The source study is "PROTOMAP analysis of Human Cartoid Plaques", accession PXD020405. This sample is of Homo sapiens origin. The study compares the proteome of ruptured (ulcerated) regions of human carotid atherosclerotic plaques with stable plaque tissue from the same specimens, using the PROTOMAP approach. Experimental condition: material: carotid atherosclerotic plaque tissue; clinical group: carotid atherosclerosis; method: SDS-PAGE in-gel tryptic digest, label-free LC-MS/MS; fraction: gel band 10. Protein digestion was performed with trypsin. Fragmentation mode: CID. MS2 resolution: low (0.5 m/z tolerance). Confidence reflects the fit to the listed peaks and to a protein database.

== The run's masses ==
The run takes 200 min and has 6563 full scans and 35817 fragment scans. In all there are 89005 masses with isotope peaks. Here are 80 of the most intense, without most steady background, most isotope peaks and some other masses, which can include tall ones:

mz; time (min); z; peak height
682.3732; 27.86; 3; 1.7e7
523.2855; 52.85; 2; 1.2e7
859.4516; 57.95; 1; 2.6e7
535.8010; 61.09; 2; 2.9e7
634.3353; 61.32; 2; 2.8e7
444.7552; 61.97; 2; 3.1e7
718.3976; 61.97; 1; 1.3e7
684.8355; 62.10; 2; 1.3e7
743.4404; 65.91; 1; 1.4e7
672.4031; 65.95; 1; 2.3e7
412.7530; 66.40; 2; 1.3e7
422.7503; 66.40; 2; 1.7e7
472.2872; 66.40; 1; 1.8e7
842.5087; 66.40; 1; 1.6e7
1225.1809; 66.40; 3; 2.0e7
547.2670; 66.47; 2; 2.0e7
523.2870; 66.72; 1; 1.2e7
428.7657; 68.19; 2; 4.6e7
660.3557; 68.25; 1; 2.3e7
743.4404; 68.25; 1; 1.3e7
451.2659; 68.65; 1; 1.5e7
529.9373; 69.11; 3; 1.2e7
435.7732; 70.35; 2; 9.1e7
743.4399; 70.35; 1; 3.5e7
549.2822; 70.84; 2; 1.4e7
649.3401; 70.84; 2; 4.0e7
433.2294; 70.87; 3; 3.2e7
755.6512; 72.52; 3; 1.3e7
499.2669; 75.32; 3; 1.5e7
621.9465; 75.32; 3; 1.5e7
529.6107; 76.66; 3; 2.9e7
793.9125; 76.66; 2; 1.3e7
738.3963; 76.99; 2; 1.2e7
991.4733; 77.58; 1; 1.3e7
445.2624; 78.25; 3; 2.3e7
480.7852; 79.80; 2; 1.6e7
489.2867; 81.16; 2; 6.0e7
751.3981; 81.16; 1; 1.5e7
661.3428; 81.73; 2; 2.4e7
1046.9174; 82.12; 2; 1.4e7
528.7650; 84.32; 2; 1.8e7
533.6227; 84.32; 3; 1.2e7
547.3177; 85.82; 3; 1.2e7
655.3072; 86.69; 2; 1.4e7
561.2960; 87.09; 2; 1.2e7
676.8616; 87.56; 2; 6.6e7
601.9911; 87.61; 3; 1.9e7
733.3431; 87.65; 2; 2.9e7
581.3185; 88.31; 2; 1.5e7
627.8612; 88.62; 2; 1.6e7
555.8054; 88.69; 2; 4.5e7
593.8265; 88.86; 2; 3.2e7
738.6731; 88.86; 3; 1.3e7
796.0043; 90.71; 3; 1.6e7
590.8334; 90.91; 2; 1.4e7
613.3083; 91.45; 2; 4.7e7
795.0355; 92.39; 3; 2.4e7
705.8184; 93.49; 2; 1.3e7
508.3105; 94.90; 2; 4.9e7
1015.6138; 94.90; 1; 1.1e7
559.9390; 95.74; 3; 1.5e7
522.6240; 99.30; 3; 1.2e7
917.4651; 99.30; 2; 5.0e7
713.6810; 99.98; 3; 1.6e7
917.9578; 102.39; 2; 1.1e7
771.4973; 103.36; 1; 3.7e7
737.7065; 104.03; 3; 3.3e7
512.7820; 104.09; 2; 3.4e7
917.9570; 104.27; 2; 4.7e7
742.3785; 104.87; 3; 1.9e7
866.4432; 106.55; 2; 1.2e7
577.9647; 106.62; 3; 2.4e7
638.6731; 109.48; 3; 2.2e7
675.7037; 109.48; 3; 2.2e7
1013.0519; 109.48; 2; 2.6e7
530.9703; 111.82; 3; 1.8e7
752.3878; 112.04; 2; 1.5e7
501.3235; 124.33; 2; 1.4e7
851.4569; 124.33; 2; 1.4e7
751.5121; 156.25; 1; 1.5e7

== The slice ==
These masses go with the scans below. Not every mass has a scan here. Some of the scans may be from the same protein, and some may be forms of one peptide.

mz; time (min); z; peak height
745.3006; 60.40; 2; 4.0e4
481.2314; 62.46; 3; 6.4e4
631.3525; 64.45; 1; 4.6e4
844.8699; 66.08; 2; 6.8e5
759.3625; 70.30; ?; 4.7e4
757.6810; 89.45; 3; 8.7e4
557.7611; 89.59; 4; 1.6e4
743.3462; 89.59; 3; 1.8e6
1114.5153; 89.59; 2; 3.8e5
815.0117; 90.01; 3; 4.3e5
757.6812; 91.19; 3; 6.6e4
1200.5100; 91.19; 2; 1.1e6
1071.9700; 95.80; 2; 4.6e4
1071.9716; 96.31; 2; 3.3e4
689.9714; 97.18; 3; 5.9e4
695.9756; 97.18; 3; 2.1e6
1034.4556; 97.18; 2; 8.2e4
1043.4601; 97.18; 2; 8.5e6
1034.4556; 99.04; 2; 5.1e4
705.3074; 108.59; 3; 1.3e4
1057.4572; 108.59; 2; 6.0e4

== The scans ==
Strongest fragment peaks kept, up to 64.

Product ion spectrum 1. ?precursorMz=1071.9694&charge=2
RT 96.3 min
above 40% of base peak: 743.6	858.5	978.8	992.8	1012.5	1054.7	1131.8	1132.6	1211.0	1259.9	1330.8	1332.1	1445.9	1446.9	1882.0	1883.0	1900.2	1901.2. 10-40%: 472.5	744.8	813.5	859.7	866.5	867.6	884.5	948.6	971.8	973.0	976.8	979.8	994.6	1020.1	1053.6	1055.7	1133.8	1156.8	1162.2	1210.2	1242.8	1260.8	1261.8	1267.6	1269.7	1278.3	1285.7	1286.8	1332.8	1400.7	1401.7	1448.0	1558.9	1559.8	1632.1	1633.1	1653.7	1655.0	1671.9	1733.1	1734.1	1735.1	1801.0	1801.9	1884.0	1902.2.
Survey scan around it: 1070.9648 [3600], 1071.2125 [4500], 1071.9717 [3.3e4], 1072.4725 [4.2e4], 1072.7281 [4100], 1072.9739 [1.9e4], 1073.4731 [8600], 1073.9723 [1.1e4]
Ions assigned: 472.5 y_4 | 743.6 y_7 +GTI | 858.5 y_8 +D | 971.8 y_9 +I | 1131.8 y_10 +C(cam) | 1259.9 y_11 +Q | 1330.8 y_12 +A | 1445.9 y_13 +D | 1632.1 y_14 +E(cam) | 1733.1 y_15 +T | 948.6 y_16 2+ +Y | 813.5 b_6 | 884.5 b_7 +A | 1012.5 b_8 +Q | 1285.7 b_10 +C(cam)I | 1400.7 b_11 +D | 1558.9 b_13 +GT | 1671.9 b_14 +I | 1801.0 b_15 +E | 1900.2 b_16 +V | 1242.8 y_11-NH3 | 866.5 b_7-H2O | 994.6 b_8-H2O | 1267.6 b_10-H2O | 1653.7 b_14-H2O | 744.8 y_7 13C | 859.7 y_8 13C | 1132.6 y_10 13C | 1260.8 y_11 13C | 1286.8 b_10 13C | 1401.7 b_11 13C | 1446.9 y_13 13C | 1559.8 b_13 13C | 1633.1 y_14 13C | 1734.1 y_15 13C | 1901.2 b_16 13C
ID: C(cam)SYTE(cam)DAQC(cam)IDGTIEVPK (0.70); else C(cam)SYTED(cam)AQC(cam)IDGTIEVPK (0.10); else other (0.20)
Localization is not certain.
Protein: Beta-2-glycoprotein 1 (APOH, P02749)

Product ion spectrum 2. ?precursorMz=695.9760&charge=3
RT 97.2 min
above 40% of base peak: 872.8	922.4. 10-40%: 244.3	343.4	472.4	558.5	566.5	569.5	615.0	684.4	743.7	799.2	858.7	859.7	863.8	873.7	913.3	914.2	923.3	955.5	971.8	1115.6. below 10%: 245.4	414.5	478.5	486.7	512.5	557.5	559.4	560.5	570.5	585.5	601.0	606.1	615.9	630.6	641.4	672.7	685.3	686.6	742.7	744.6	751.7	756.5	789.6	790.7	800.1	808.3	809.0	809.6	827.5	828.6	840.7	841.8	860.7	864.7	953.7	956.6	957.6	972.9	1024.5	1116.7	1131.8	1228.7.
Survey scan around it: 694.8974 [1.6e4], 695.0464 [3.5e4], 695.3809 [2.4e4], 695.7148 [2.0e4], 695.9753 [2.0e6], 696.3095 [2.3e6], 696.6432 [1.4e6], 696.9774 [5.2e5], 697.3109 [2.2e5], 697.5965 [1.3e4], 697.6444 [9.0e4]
Ions assigned: 244.3 y_2 +PK | 343.4 y_3 +V | 472.4 y_4 +E | 585.5 y_5 +I | 686.6 y_6 +T | 743.7 y_7 +G | 858.7 y_8 +D | 971.8 y_9 +I | 486.7 y_9 2+ | 1131.8 y_10 +C(cam) | 566.5 y_10 2+ | 630.6 y_11 2+ +Q | 641.4 b_5 | 756.5 b_6 +D | 827.5 b_7 +A | 955.5 b_8 +Q | 1115.6 b_9 +C(cam) | 558.5 b_9 2+ | 1228.7 b_10 +I | 615.0 b_10 2+ | 751.7 b_13 2+ +DGT | 808.3 b_14 2+ +I | 872.8 b_15 2+ +E | 922.4 b_16 2+ +V | 840.7 y_8-H2O | 953.7 y_9-H2O | 557.5 y_10-H2O 2+ | 799.2 b_14-H2O 2+ | 863.8 b_15-H2O 2+ | 913.3 b_16-H2O 2+ | 744.6 y_7 13C | 828.6 b_7 13C | 841.8 y_8-H2O 13C | 859.7 y_8 13C | 956.6 b_8 13C | 972.9 y_9 13C | 1116.7 b_9 13C
ID: C(cam)SYTEDAQC(cam)IDGTIEVPK (0.99)
Protein: Beta-2-glycoprotein 1 (APOH, P02749)

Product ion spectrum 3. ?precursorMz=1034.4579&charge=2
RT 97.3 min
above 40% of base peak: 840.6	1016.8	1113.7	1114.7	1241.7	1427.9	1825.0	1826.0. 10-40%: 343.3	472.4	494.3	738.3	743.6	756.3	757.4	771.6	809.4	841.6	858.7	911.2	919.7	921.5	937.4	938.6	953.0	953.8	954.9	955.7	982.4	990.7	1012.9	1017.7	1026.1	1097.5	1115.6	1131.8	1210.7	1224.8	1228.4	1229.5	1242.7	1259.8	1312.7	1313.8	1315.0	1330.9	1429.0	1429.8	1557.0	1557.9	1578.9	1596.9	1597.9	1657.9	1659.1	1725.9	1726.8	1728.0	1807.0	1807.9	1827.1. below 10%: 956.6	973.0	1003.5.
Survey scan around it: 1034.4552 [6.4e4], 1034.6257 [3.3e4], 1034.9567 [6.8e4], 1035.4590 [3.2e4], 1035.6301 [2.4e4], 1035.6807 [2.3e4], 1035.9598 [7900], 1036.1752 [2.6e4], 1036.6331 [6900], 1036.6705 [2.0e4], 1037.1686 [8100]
Against scan 2, this peptide measures about 18.00 Da lighter. Shared peaks include scan 2's b_6, y_3, y_4 and y_7. Moved by the same mass: scan 2's y_8 to 840.6, y_9 to 953.8, y_10 to 1113.7.
Ions assigned: 343.3 y_3 +VPK | 472.4 y_4 +E | 743.6 y_7 +GTI | 840.6 y_8 +D(-h2o) | 953.8 y_9 +I | 1113.7 y_10 +C(cam) | 1241.7 y_11 +Q | 1312.7 y_12 +A | 1427.9 y_13 +D | 1557.0 y_14 +E | 1657.9 y_15 +T | 911.2 y_16 2+ +Y | 954.9 y_17 2+ +S | 756.3 b_6 | 1596.9 b_14 | 1725.9 b_15 +E | 1825.0 b_16 +V | 1224.8 y_11-NH3 | 494.3 b_4-H2O | 738.3 b_6-H2O | 809.4 b_7-H2O | 937.4 b_8-H2O | 1097.5 b_9-H2O | 1210.7 b_10-H2O | 1578.9 b_14-H2O | 1807.0 b_16-H2O | 841.6 y_8 13C | 1114.7 y_10 13C | 1242.7 y_11 13C | 1429.0 y_13 13C | 1557.9 y_14 13C | 1597.9 b_14 13C | 1659.1 y_15 13C | 1726.8 b_15 13C | 1826.0 b_16 13C
ID: C(cam)SYTEDAQC(cam)ID(-h2o)GTIEVPK (0.80); else C(cam)SYTEDAQC(cam)IDGT(-h2o)IEVPK (0.05)
Localization is not certain.
Protein: Beta-2-glycoprotein 1 (APOH, P02749)

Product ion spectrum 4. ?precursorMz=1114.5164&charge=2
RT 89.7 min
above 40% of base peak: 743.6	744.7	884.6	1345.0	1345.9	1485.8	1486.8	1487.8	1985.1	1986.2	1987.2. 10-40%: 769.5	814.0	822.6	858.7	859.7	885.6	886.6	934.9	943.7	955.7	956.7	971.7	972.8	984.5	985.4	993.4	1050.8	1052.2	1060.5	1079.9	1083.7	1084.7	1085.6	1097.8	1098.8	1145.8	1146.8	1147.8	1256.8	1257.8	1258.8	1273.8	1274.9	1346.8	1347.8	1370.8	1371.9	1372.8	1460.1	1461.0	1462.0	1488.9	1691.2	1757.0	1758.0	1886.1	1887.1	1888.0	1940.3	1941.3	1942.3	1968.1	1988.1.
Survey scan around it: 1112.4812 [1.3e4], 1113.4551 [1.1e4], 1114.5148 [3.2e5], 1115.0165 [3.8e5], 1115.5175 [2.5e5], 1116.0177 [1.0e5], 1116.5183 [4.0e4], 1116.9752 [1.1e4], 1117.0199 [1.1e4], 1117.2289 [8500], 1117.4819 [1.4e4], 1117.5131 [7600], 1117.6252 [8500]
Relative to scan 2, this peptide measures about 142.11 Da heavier. Recurring here: scan 2's y_7, y_8 and y_9. Moved by the same mass, divided by the ion's charge: scan 2's b_9 to 1257.8 (b_10 here), b_10 to 1370.8 (b_11 here), b_13 2+ to 822.6 (b_14 2+ here), b_15 2+ to 943.7 (b_16 2+ here), y_10 to 1273.8 (y_11 here).
Ions assigned: 743.6 y_7 | 858.7 y_8 +D | 971.7 y_9 +I | 1145.8 y_10 +C(pam) | 1273.8 y_11 +Q | 1345.0 y_12 +A | 1460.1 y_13 +D | 1050.8 y_18 2+ | 769.5 b_6 | 884.6 b_7 +D | 955.7 b_8 +A | 1083.7 b_9 +Q | 1257.8 b_10 +C(pam) | 1370.8 b_11 +I | 1485.8 b_12 +D | 822.6 b_14 2+ +GT | 1757.0 b_15 +I | 1886.1 b_16 +E | 943.7 b_16 2+ | 1985.1 b_17 +V | 1968.1 b_17-NH3 | 744.7 y_7 13C | 859.7 y_8 13C | 885.6 b_7 13C | 972.8 y_9 13C | 1084.7 b_9 13C | 1146.8 y_10 13C | 1258.8 b_10 13C | 1345.9 y_12 13C | 1371.9 b_11 13C | 1461.0 y_13 13C | 1486.8 b_12 13C | 1758.0 b_15 13C | 1887.1 b_16 13C | 1986.2 b_17 13C
ID: KC(cam)SYTEDAQC(pam)IDGTIEVPK (0.90)
Protein: Beta-2-glycoprotein 1 (APOH, P02749)

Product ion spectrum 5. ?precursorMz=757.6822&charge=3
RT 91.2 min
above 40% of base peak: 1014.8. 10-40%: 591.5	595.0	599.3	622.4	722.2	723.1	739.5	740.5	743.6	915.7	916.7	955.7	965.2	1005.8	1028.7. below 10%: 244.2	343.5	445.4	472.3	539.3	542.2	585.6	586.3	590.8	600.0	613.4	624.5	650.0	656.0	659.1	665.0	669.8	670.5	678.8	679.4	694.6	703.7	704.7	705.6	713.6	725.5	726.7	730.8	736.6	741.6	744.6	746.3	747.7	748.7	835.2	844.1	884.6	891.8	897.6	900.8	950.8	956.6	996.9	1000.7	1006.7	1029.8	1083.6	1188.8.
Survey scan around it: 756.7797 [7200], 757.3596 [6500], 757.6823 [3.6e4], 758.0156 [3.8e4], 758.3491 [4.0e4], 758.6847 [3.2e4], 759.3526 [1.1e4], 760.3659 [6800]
Against scan 4, the neutral mass is about 43.01 Da heavier. Recurring here: scan 4's b_7, b_8, b_9 and y_7. Moved by the same mass, divided by the ion's charge: that scan's b_14 2+ to 844.1, b_16 2+ to 965.2, y_10 to 1188.8.
Ions assigned: 343.5 y_3 +VPK | 472.3 y_4 +E | 585.6 y_5 +I | 743.6 y_7 +GT | 915.7 y_8 +D(cam) | 1028.7 y_9 +I | 1188.8 y_10 +C(cam) | 595.0 y_10 2+ | 659.1 y_11 2+ +Q | 694.6 y_12 2+ +A | 539.3 b_4 | 884.6 b_7 +TED | 955.7 b_8 +A | 1083.6 b_9 +Q | 844.1 b_14 2+ | 900.8 b_15 2+ +I | 965.2 b_16 2+ +E | 1014.8 b_17 2+ +V | 897.6 y_8-H2O | 1005.8 b_17-H2O 2+ | 622.4 b_10 2+ or b_5-H2O | 744.6 y_7 13C | 916.7 y_8 13C | 956.6 b_8 13C | 1029.8 y_9 13C
ID: KC(cam)SYTEDAQC(cam)ID(cam)GTIEVPK (0.75); else other (0.25)
Protein: Beta-2-glycoprotein 1 (APOH, P02749), if the peptide is right

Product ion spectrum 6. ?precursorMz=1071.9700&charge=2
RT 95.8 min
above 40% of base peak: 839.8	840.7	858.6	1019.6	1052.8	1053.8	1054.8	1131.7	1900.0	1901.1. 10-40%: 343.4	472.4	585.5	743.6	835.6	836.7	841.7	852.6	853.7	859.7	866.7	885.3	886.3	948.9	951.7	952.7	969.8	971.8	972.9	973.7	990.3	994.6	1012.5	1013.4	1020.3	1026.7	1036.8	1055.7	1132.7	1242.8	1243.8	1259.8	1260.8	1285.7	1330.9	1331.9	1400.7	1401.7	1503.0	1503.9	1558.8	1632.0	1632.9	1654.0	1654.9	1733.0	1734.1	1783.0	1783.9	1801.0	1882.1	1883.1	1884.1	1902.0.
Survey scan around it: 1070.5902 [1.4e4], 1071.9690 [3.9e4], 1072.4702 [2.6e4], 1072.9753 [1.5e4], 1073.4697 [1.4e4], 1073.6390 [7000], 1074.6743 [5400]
Against scan 2, the neutral mass is about 57.02 Da heavier. Recurring here: scan 2's y_3, y_4, y_5, y_7, y_8, y_9 and y_10. Moved by the same mass: scan 2's b_8 to 1012.5, b_10 to 1285.7.
Ions assigned: 343.4 y_3 +VPK | 472.4 y_4 +E | 585.5 y_5 +I | 743.6 y_7 +GT | 858.6 y_8 +D | 971.8 y_9 +I | 1131.7 y_10 +C(cam) | 1259.8 y_11 +Q | 1330.9 y_12 +A | 1503.0 y_13 +D(cam) | 1632.0 y_14 +E | 1733.0 y_15 +T | 948.9 y_16 2+ +Y | 1012.5 b_8 | 1285.7 b_10 +C(cam)I | 1400.7 b_11 +D | 1558.8 b_13 +GT | 1900.0 b_16 +IEV | 1242.8 y_11-NH3 | 994.6 b_8-H2O | 859.7 y_8 13C | 1013.4 b_8 13C | 1132.7 y_10 13C | 1260.8 y_11 13C | 1331.9 y_12 13C | 1401.7 b_11 13C | 1503.9 y_13 13C | 1632.9 y_14 13C | 1734.1 y_15 13C | 1901.1 b_16 13C
ID: C(cam)SYTED(cam)AQC(cam)IDGTIEVPK (0.75); else C(cam)SYTE(cam)DAQC(cam)IDGTIEVPK (0.10)
Localization is not certain.
Protein: Beta-2-glycoprotein 1 (APOH, P02749)

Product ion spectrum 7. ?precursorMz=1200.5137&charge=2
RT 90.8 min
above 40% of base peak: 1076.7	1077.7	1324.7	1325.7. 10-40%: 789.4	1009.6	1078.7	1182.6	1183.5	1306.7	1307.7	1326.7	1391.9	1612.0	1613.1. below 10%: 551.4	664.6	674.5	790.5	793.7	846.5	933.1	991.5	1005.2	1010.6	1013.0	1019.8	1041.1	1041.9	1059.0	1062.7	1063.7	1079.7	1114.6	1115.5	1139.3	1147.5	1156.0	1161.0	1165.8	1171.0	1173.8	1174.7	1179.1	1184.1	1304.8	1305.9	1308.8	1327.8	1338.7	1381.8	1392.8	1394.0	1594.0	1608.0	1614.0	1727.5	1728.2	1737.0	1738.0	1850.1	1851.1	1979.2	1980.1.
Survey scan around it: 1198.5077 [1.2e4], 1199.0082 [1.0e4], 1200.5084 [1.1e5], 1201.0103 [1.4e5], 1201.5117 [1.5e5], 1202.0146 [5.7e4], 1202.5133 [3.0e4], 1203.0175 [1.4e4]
Ions assigned: 551.4 y_4 | 664.6 y_5 +I | 793.7 y_6 +E | 1019.8 y_8 +PE | 1076.7 y_9 +G | 1304.8 y_11 +LD | 1391.9 y_12 +S | 1612.0 y_14 +GY | 1041.1 y_18 2+ | 1114.6 y_19 2+ +F | 674.5 b_6 | 789.4 b_7 +D | 846.5 b_8 +G | 1009.6 b_9 +Y | 1324.7 b_12 +SLD | 1381.8 b_13 +G | 1850.1 b_17 | 1173.8 y_10-H2O | 1594.0 y_14-H2O | 991.5 b_9-H2O | 1306.7 b_12-H2O | 790.5 b_7 13C | 1010.6 b_9 13C | 1077.7 y_9 13C | 1305.9 y_11 13C | 1307.7 b_12-H2O 13C | 1325.7 b_12 13C | 1392.8 y_12 13C | 1613.1 y_14 13C | 1851.1 b_17 13C
ID: ATFGC(cam)HDGYSLDGPEEIEC(pam)TK (0.70); else other (0.30)
Protein: Beta-2-glycoprotein 1 (APOH, P02749), if the peptide is right

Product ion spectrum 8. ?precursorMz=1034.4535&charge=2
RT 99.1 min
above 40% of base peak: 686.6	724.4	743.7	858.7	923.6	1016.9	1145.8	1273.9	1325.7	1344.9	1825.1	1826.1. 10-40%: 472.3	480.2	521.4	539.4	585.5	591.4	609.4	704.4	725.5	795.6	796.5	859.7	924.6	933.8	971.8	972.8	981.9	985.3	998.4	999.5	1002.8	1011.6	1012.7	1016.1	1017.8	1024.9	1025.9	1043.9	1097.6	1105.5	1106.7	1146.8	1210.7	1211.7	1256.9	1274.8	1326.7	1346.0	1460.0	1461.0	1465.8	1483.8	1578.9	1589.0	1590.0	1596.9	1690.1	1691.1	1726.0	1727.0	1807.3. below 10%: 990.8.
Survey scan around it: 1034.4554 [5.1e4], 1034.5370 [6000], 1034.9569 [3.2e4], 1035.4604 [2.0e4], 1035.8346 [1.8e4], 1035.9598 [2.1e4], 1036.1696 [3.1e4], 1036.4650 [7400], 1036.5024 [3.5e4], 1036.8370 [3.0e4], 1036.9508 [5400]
Ions assigned: 472.3 y_4 | 585.5 y_5 +I | 686.6 y_6 +T | 743.7 y_7 +G | 858.7 y_8 +D | 971.8 y_9 +I | 1097.6 b_9 | 1210.7 b_10 +I | 1325.7 b_11 +D | 1483.8 b_13 +GT | 1596.9 b_14 +I | 1726.0 b_15 +E | 1825.1 b_16 +V | 1578.9 b_14-H2O | 859.7 y_8 13C | 972.8 y_9 13C | 1211.7 b_10 13C | 1326.7 b_11 13C | 1727.0 b_15 13C | 1826.1 b_16 13C
ID: C(cam)SYTED(-h2o)AQC(cam)IDGTIEVPK (0.15); else C(cam)SYT(-h2o)EDAQC(cam)IDGTIEVPK (0.10); else C(cam)S(-h2o)YTEDAQC(cam)IDGTIEVPK (0.10); else C(cam)SYTE(-h2o)DAQC(cam)IDGTIEVPK (0.05); else other (0.60)
Localization is not certain.
Protein: Beta-2-glycoprotein 1 (APOH, P02749), if the peptide is right

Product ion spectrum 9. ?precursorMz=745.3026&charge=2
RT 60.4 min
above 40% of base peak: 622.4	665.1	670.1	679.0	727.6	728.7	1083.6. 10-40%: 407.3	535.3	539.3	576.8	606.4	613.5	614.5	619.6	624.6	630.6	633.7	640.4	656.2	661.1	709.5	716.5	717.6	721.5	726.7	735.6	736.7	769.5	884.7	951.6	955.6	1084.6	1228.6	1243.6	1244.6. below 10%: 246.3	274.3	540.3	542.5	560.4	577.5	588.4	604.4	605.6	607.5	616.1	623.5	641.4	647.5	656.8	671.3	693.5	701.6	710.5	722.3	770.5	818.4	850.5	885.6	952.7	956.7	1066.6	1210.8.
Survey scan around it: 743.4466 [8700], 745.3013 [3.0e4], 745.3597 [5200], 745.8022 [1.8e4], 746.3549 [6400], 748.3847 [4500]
Against scan 4, the neutral mass is about 738.43 Da lighter. The peaks in common include that scan's b_6, b_7, b_8 and b_9. Shifted by that mass: that scan's y_10 to 407.3 (y_3 here), y_11 to 535.3 (y_4 here), y_12 to 606.4 (y_5 here), y_13 to 721.5 (y_6 here).
Ions assigned: 407.3 y_3 +C(cam)ID | 535.3 y_4 +Q | 606.4 y_5 +A | 721.5 y_6 +D | 850.5 y_7 +E | 951.6 y_8 +T | 539.3 b_4 | 640.4 b_5 +T | 769.5 b_6 +E | 884.7 b_7 +D | 955.6 b_8 +A | 1083.6 b_9 +Q | 542.5 b_9 2+ | 1243.6 b_10 +C(cam) | 679.0 b_11 2+ +I | 588.4 y_5-H2O | 1066.6 b_9-NH3 | 622.4 b_5-H2O or b_10 2+ | 736.7 prec-H2O 2+ | 540.3 b_4 13C | 641.4 b_5 13C | 722.3 y_6 13C | 770.5 b_6 13C | 885.6 b_7 13C | 952.7 y_8 13C | 956.7 b_8 13C | 1084.6 b_9 13C | 1244.6 b_10 13C
ID: KC(cam)SYTEDAQC(cam)ID (0.99)
Protein: Beta-2-glycoprotein 1 (APOH, P02749)

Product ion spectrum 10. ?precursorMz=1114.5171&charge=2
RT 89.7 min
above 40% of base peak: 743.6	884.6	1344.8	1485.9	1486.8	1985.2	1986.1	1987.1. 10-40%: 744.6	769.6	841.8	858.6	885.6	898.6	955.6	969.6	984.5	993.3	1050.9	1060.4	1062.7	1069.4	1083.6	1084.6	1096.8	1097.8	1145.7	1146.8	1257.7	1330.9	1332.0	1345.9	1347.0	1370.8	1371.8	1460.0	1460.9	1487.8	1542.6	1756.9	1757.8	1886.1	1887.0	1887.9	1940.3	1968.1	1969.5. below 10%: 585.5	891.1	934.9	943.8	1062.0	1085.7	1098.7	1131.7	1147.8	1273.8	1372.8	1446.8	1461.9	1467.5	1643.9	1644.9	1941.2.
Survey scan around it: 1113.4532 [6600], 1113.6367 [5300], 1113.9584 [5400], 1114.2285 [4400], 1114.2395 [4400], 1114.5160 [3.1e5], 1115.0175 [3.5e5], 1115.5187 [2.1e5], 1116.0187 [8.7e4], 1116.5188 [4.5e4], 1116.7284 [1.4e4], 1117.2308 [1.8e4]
The same precursor as scan 4 and at about the same time. The peaks in common include that scan's b_17, y_7, y_8, y_10, y_11, y_12, y_13 and y_18 2+.
Ions assigned: 585.5 y_5 | 743.6 y_7 +GT | 858.6 y_8 +D | 1145.7 y_10 +C(pam)I | 1273.8 y_11 +Q | 1344.8 y_12 +A | 1460.0 y_13 +D | 1940.3 y_17 | 1050.9 y_18 2+ +C(cam) | 769.6 b_6 | 884.6 b_7 +D | 955.6 b_8 +A | 1083.6 b_9 +Q | 1257.7 b_10 +C(pam) | 1370.8 b_11 +I | 1485.9 b_12 +D | 1643.9 b_14 +GT | 1756.9 b_15 +I | 1886.1 b_16 +E | 943.8 b_16 2+ | 1985.2 b_17 +V | 993.3 b_17 2+ | 1968.1 b_17-NH3 | 744.6 y_7 13C | 885.6 b_7 13C | 1084.6 b_9 13C | 1146.8 y_10 13C | 1345.9 y_12 13C | 1371.8 b_11 13C | 1460.9 y_13 13C | 1486.8 b_12 13C | 1644.9 b_14 13C | 1757.8 b_15 13C | 1887.0 b_16 13C | 1941.2 y_17 13C | 1986.1 b_17 13C
ID: KC(cam)SYTEDAQC(pam)IDGTIEVPK (0.90)
Protein: Beta-2-glycoprotein 1 (APOH, P02749)

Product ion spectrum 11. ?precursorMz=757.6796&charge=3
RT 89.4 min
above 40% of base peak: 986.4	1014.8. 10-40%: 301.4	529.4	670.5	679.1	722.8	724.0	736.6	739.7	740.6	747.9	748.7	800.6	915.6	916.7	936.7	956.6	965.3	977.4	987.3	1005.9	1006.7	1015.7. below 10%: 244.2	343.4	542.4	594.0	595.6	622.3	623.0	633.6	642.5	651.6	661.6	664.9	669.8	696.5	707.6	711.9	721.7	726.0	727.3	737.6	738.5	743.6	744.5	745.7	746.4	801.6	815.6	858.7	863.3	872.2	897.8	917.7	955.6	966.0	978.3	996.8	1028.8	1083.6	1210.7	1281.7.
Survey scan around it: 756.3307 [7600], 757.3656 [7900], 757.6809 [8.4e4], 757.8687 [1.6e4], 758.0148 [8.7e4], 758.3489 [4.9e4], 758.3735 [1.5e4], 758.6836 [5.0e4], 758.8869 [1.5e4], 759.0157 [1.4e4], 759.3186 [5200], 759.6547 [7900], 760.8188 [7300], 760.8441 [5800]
Compared with scan 10, this peptide measures about 43.00 Da heavier. The peaks in common include scan 10's b_8 and b_9. Moved by the same mass, divided by the ion's charge: that scan's b_16 2+ to 965.3, b_17 2+ to 1014.8.
Ions assigned: 244.2 y_2 +PK | 343.4 y_3 +V | 529.4 y_4 +E(cam) | 642.5 y_5 +I | 800.6 y_7 +GT | 915.6 y_8 +D | 1028.8 y_9 +I | 955.6 b_8 | 1083.6 b_9 +Q | 542.4 b_9 2+ | 679.1 b_11 2+ +C(cam)I | 736.6 b_12 2+ +D | 815.6 b_14 2+ +GT | 872.2 b_15 2+ +I | 965.3 b_16 2+ +E(cam) | 1014.8 b_17 2+ +V | 1005.9 b_17-H2O 2+ | 863.3 b_15-H2O 2+ or b_15-NH3 2+ | 801.6 y_7 13C | 916.7 y_8 13C
ID: KC(cam)SYTEDAQC(cam)IDGTIE(cam)VPK (0.90)
Protein: Beta-2-glycoprotein 1 (APOH, P02749)

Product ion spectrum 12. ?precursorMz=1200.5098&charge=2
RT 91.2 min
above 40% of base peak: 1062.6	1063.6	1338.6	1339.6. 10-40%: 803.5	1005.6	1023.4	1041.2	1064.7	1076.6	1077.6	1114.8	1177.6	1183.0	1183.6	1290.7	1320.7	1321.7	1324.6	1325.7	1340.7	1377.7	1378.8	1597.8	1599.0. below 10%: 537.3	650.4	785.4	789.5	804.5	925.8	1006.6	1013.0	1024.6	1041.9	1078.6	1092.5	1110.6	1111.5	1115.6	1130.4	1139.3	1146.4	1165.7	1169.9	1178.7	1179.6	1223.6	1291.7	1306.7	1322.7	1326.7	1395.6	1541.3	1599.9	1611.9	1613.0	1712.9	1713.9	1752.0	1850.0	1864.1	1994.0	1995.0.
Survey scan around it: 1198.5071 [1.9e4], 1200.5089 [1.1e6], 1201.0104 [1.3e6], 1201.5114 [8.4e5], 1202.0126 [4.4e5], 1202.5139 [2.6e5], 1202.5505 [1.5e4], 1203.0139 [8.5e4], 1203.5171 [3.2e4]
Ions assigned: no assignments
ID: unknown

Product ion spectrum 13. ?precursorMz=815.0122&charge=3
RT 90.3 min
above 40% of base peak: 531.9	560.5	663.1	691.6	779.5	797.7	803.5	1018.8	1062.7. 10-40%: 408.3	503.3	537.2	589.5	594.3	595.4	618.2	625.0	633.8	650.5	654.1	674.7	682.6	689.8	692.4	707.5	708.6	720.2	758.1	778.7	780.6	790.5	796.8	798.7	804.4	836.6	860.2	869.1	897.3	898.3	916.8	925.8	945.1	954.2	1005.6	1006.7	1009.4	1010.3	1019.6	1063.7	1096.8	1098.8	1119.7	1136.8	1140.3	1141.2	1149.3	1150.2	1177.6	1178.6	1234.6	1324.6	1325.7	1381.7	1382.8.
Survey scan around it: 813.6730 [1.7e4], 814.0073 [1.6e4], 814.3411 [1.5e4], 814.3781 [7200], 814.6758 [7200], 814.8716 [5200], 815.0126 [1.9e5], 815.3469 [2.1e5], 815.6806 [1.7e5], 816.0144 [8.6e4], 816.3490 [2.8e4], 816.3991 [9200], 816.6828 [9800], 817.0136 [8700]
Ions assigned: 408.3 y_3 +C(cam)TK | 594.3 y_4 +E(cam) | 707.5 y_5 +I | 836.6 y_6 +E | 531.9 y_8 2+ +PE | 1119.7 y_9 +G | 560.5 y_9 2+ | 1234.6 y_10 +D | 674.7 y_11 2+ +L | 954.2 y_16 2+ | 758.1 y_19 3+ +FGC(cam) | 537.2 b_5 | 1009.4 b_9 | 1324.6 b_12 +SLD | 663.1 b_12 2+ | 1381.7 b_13 +G | 691.6 b_13 2+ | 869.1 b_16 2+ +PEE | 925.8 b_17 2+ +I | 1018.8 b_18 2+ +E(cam) | 1098.8 b_19 2+ +C(cam) | 1149.3 b_20 2+ +T | 945.1 y_16-H2O 2+ | 682.6 b_13-H2O 2+ | 1140.3 b_20-H2O 2+ | 1062.7 y_18 2+ or y_8 | 595.4 y_4 13C | 1382.8 b_13 13C
ID: ATFGC(cam)HDGYSLDGPEEIE(cam)C(cam)TK (0.50); else ATFGC(cam)HDGYSLDGPEE(cam)IEC(cam)TK (0.25); else ATFGC(cam)HDGYSLDGPE(cam)EIEC(cam)TK (0.10); else other (0.15)
Localization is not certain.
Protein: Beta-2-glycoprotein 1 (APOH, P02749)

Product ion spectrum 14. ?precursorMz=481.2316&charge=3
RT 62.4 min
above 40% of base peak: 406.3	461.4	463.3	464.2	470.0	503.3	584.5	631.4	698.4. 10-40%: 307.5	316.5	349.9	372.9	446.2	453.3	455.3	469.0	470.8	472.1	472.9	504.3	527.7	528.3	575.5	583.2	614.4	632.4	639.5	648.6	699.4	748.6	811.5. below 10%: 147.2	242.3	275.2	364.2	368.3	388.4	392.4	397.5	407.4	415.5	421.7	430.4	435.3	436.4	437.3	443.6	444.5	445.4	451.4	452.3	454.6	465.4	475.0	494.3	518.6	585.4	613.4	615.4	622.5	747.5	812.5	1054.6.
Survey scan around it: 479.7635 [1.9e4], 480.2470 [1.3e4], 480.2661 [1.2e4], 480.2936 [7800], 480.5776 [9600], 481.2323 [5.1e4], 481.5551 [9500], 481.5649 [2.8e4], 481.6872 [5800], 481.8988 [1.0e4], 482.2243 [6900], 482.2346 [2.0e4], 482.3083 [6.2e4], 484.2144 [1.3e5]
Ions assigned: no assignments
ID: unidentified

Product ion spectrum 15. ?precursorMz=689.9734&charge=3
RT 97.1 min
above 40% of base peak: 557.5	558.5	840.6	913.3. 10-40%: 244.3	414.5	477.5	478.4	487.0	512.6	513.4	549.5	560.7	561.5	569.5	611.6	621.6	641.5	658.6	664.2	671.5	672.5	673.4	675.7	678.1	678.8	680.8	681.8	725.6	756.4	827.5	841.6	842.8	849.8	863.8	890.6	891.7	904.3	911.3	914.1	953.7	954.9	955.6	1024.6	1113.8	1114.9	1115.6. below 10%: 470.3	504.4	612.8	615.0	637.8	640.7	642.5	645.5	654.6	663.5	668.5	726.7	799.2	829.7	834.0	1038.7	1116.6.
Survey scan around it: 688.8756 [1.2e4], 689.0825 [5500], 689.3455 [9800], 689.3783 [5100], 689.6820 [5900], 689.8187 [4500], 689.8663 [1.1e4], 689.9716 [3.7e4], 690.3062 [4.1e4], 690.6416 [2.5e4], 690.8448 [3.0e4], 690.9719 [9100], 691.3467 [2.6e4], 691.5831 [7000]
Against scan 2, the neutral mass is about 18.01 Da lighter. Recurring here: that scan's b_5, b_6, b_7, b_8, b_9, b_9 2+, b_10 2+ and y_2. Moved by the same mass, divided by the ion's charge: scan 2's b_14 2+ to 799.2, b_15 2+ to 863.8, b_16 2+ to 913.3, y_6 to 668.5, y_7 to 725.6.
Ions assigned: 244.3 y_2 +PK | 668.5 y_6 | 725.6 y_7 +G | 840.6 y_8 +D | 953.7 y_9 +I | 477.5 y_9 2+ | 1113.8 y_10 +C(cam) | 557.5 y_10 2+ | 621.6 y_11 2+ +Q | 829.7 y_15 2+ | 911.3 y_16 2+ +Y | 641.5 b_5 | 756.4 b_6 +D | 827.5 b_7 +A | 955.6 b_8 +Q | 1115.6 b_9 +C(cam) | 558.5 b_9 2+ | 615.0 b_10 2+ +I | 672.5 b_11 2+ +D | 799.2 b_14 2+ +GT(-h2o)I | 863.8 b_15 2+ +E | 913.3 b_16 2+ +V | 726.7 y_7 13C | 841.6 y_8 13C | 1114.9 y_10 13C | 1116.6 b_9 13C
ID: C(cam)SYTEDAQC(cam)IDGT(-h2o)IEVPK (0.55); else C(cam)SYTEDAQC(cam)IDGTIE(-h2o)VPK (0.25); else C(cam)SYTEDAQC(cam)ID(-h2o)GTIEVPK (0.10); else other (0.10)
Localization is not certain.
Protein: Beta-2-glycoprotein 1 (APOH, P02749)

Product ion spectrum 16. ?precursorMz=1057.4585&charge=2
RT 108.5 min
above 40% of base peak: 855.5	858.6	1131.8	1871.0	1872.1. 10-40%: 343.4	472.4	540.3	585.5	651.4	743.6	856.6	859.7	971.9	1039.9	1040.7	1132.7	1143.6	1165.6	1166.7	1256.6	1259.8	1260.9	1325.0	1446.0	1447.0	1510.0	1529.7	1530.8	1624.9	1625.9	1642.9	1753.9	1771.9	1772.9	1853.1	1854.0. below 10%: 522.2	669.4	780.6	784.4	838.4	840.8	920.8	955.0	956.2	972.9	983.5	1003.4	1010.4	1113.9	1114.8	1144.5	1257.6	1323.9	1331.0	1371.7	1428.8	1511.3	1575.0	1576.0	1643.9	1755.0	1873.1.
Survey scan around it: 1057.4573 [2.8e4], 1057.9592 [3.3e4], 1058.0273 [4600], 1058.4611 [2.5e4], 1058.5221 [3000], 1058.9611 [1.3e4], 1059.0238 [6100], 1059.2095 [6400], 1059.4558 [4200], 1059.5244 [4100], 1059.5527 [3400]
Against scan 2, the neutral mass is about 28.00 Da heavier. Recurring here: that scan's y_3, y_4, y_5, y_7, y_8 and y_10. Moved by the same mass: that scan's b_5 to 669.4, b_6 to 784.4, b_7 to 855.5, b_8 to 983.5, b_9 to 1143.6.
Ions assigned: 343.4 y_3 +VPK | 472.4 y_4 +E | 585.5 y_5 +I | 743.6 y_7 +GT | 858.6 y_8 +D | 1131.8 y_10 +C(cam)I | 1259.8 y_11 +Q | 1331.0 y_12 +A | 1446.0 y_13 +D | 1575.0 y_14 +E | 540.3 b_4 | 669.4 b_5 +E | 784.4 b_6 +D | 855.5 b_7 +A | 983.5 b_8 +Q | 1143.6 b_9 +C(cam) | 1256.6 b_10 +I | 1371.7 b_11 +D | 1529.7 b_13 +GT | 1642.9 b_14 +I | 1771.9 b_15 +E | 1871.0 b_16 +V | 522.2 b_4-H2O | 651.4 b_5-H2O | 1854.0 b_16-NH3 | 856.6 b_7 13C | 859.7 y_8 13C | 1132.7 y_10 13C | 1144.5 b_9 13C | 1257.6 b_10 13C | 1260.9 y_11 13C | 1447.0 y_13 13C | 1530.8 b_13 13C | 1576.0 y_14 13C | 1643.9 b_14 13C | 1772.9 b_15 13C | 1872.1 b_16 13C
ID: (fo)-C(cam)SYTEDAQC(cam)IDGTIEVPK (0.90)
Protein: Beta-2-glycoprotein 1 (APOH, P02749)

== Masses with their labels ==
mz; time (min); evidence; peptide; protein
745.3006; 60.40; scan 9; KC(cam)SYTEDAQC(cam)ID; APOH
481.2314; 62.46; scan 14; unassigned; -
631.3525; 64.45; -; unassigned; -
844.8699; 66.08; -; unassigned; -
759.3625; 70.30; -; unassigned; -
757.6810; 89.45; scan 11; KC(cam)SYTEDAQC(cam)IDGTIE(cam)VPK; APOH
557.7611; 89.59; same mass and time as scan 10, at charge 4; KC(cam)SYTEDAQC(pam)IDGTIEVPK; APOH
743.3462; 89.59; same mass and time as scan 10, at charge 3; KC(cam)SYTEDAQC(pam)IDGTIEVPK; APOH
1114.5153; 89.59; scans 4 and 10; KC(cam)SYTEDAQC(pam)IDGTIEVPK; APOH
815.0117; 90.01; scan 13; ATFGC(cam)HDGYSLDGPEEIE(cam)C(cam)TK (site uncertain); APOH
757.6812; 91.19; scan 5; KC(cam)SYTEDAQC(cam)ID(cam)GTIEVPK (uncertain); APOH, if the peptide is right
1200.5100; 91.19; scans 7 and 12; ATFGC(cam)HDGYSLDGPEEIEC(pam)TK (uncertain); APOH, if the peptide is right
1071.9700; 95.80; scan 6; C(cam)SYTED(cam)AQC(cam)IDGTIEVPK (site uncertain); APOH
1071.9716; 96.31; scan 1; C(cam)SYTE(cam)DAQC(cam)IDGTIEVPK (site uncertain); APOH
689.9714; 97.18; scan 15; C(cam)SYTEDAQC(cam)IDGT(-h2o)IEVPK (site uncertain); APOH
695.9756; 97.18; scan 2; C(cam)SYTEDAQC(cam)IDGTIEVPK; APOH
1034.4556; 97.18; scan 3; C(cam)SYTEDAQC(cam)ID(-h2o)GTIEVPK (site uncertain); APOH
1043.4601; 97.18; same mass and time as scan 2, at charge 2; C(cam)SYTEDAQC(cam)IDGTIEVPK; APOH
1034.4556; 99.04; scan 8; C(cam)SYTED(-h2o)AQC(cam)IDGTIEVPK (only a guess); APOH, if the peptide is right
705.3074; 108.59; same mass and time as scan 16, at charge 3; (fo)-C(cam)SYTEDAQC(cam)IDGTIEVPK; APOH
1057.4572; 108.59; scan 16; (fo)-C(cam)SYTEDAQC(cam)IDGTIEVPK; APOH

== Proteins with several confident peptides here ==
- Scans 1, 2, 3, 4, 6, 9, 10, 11, 13, 15 and 16: 4 peptides of Beta-2-glycoprotein 1 (APOH, P02749). These scans cover residues 230-250 and 306-324 of its 345 residues. Scans 5, 7 and 8 may belong here too.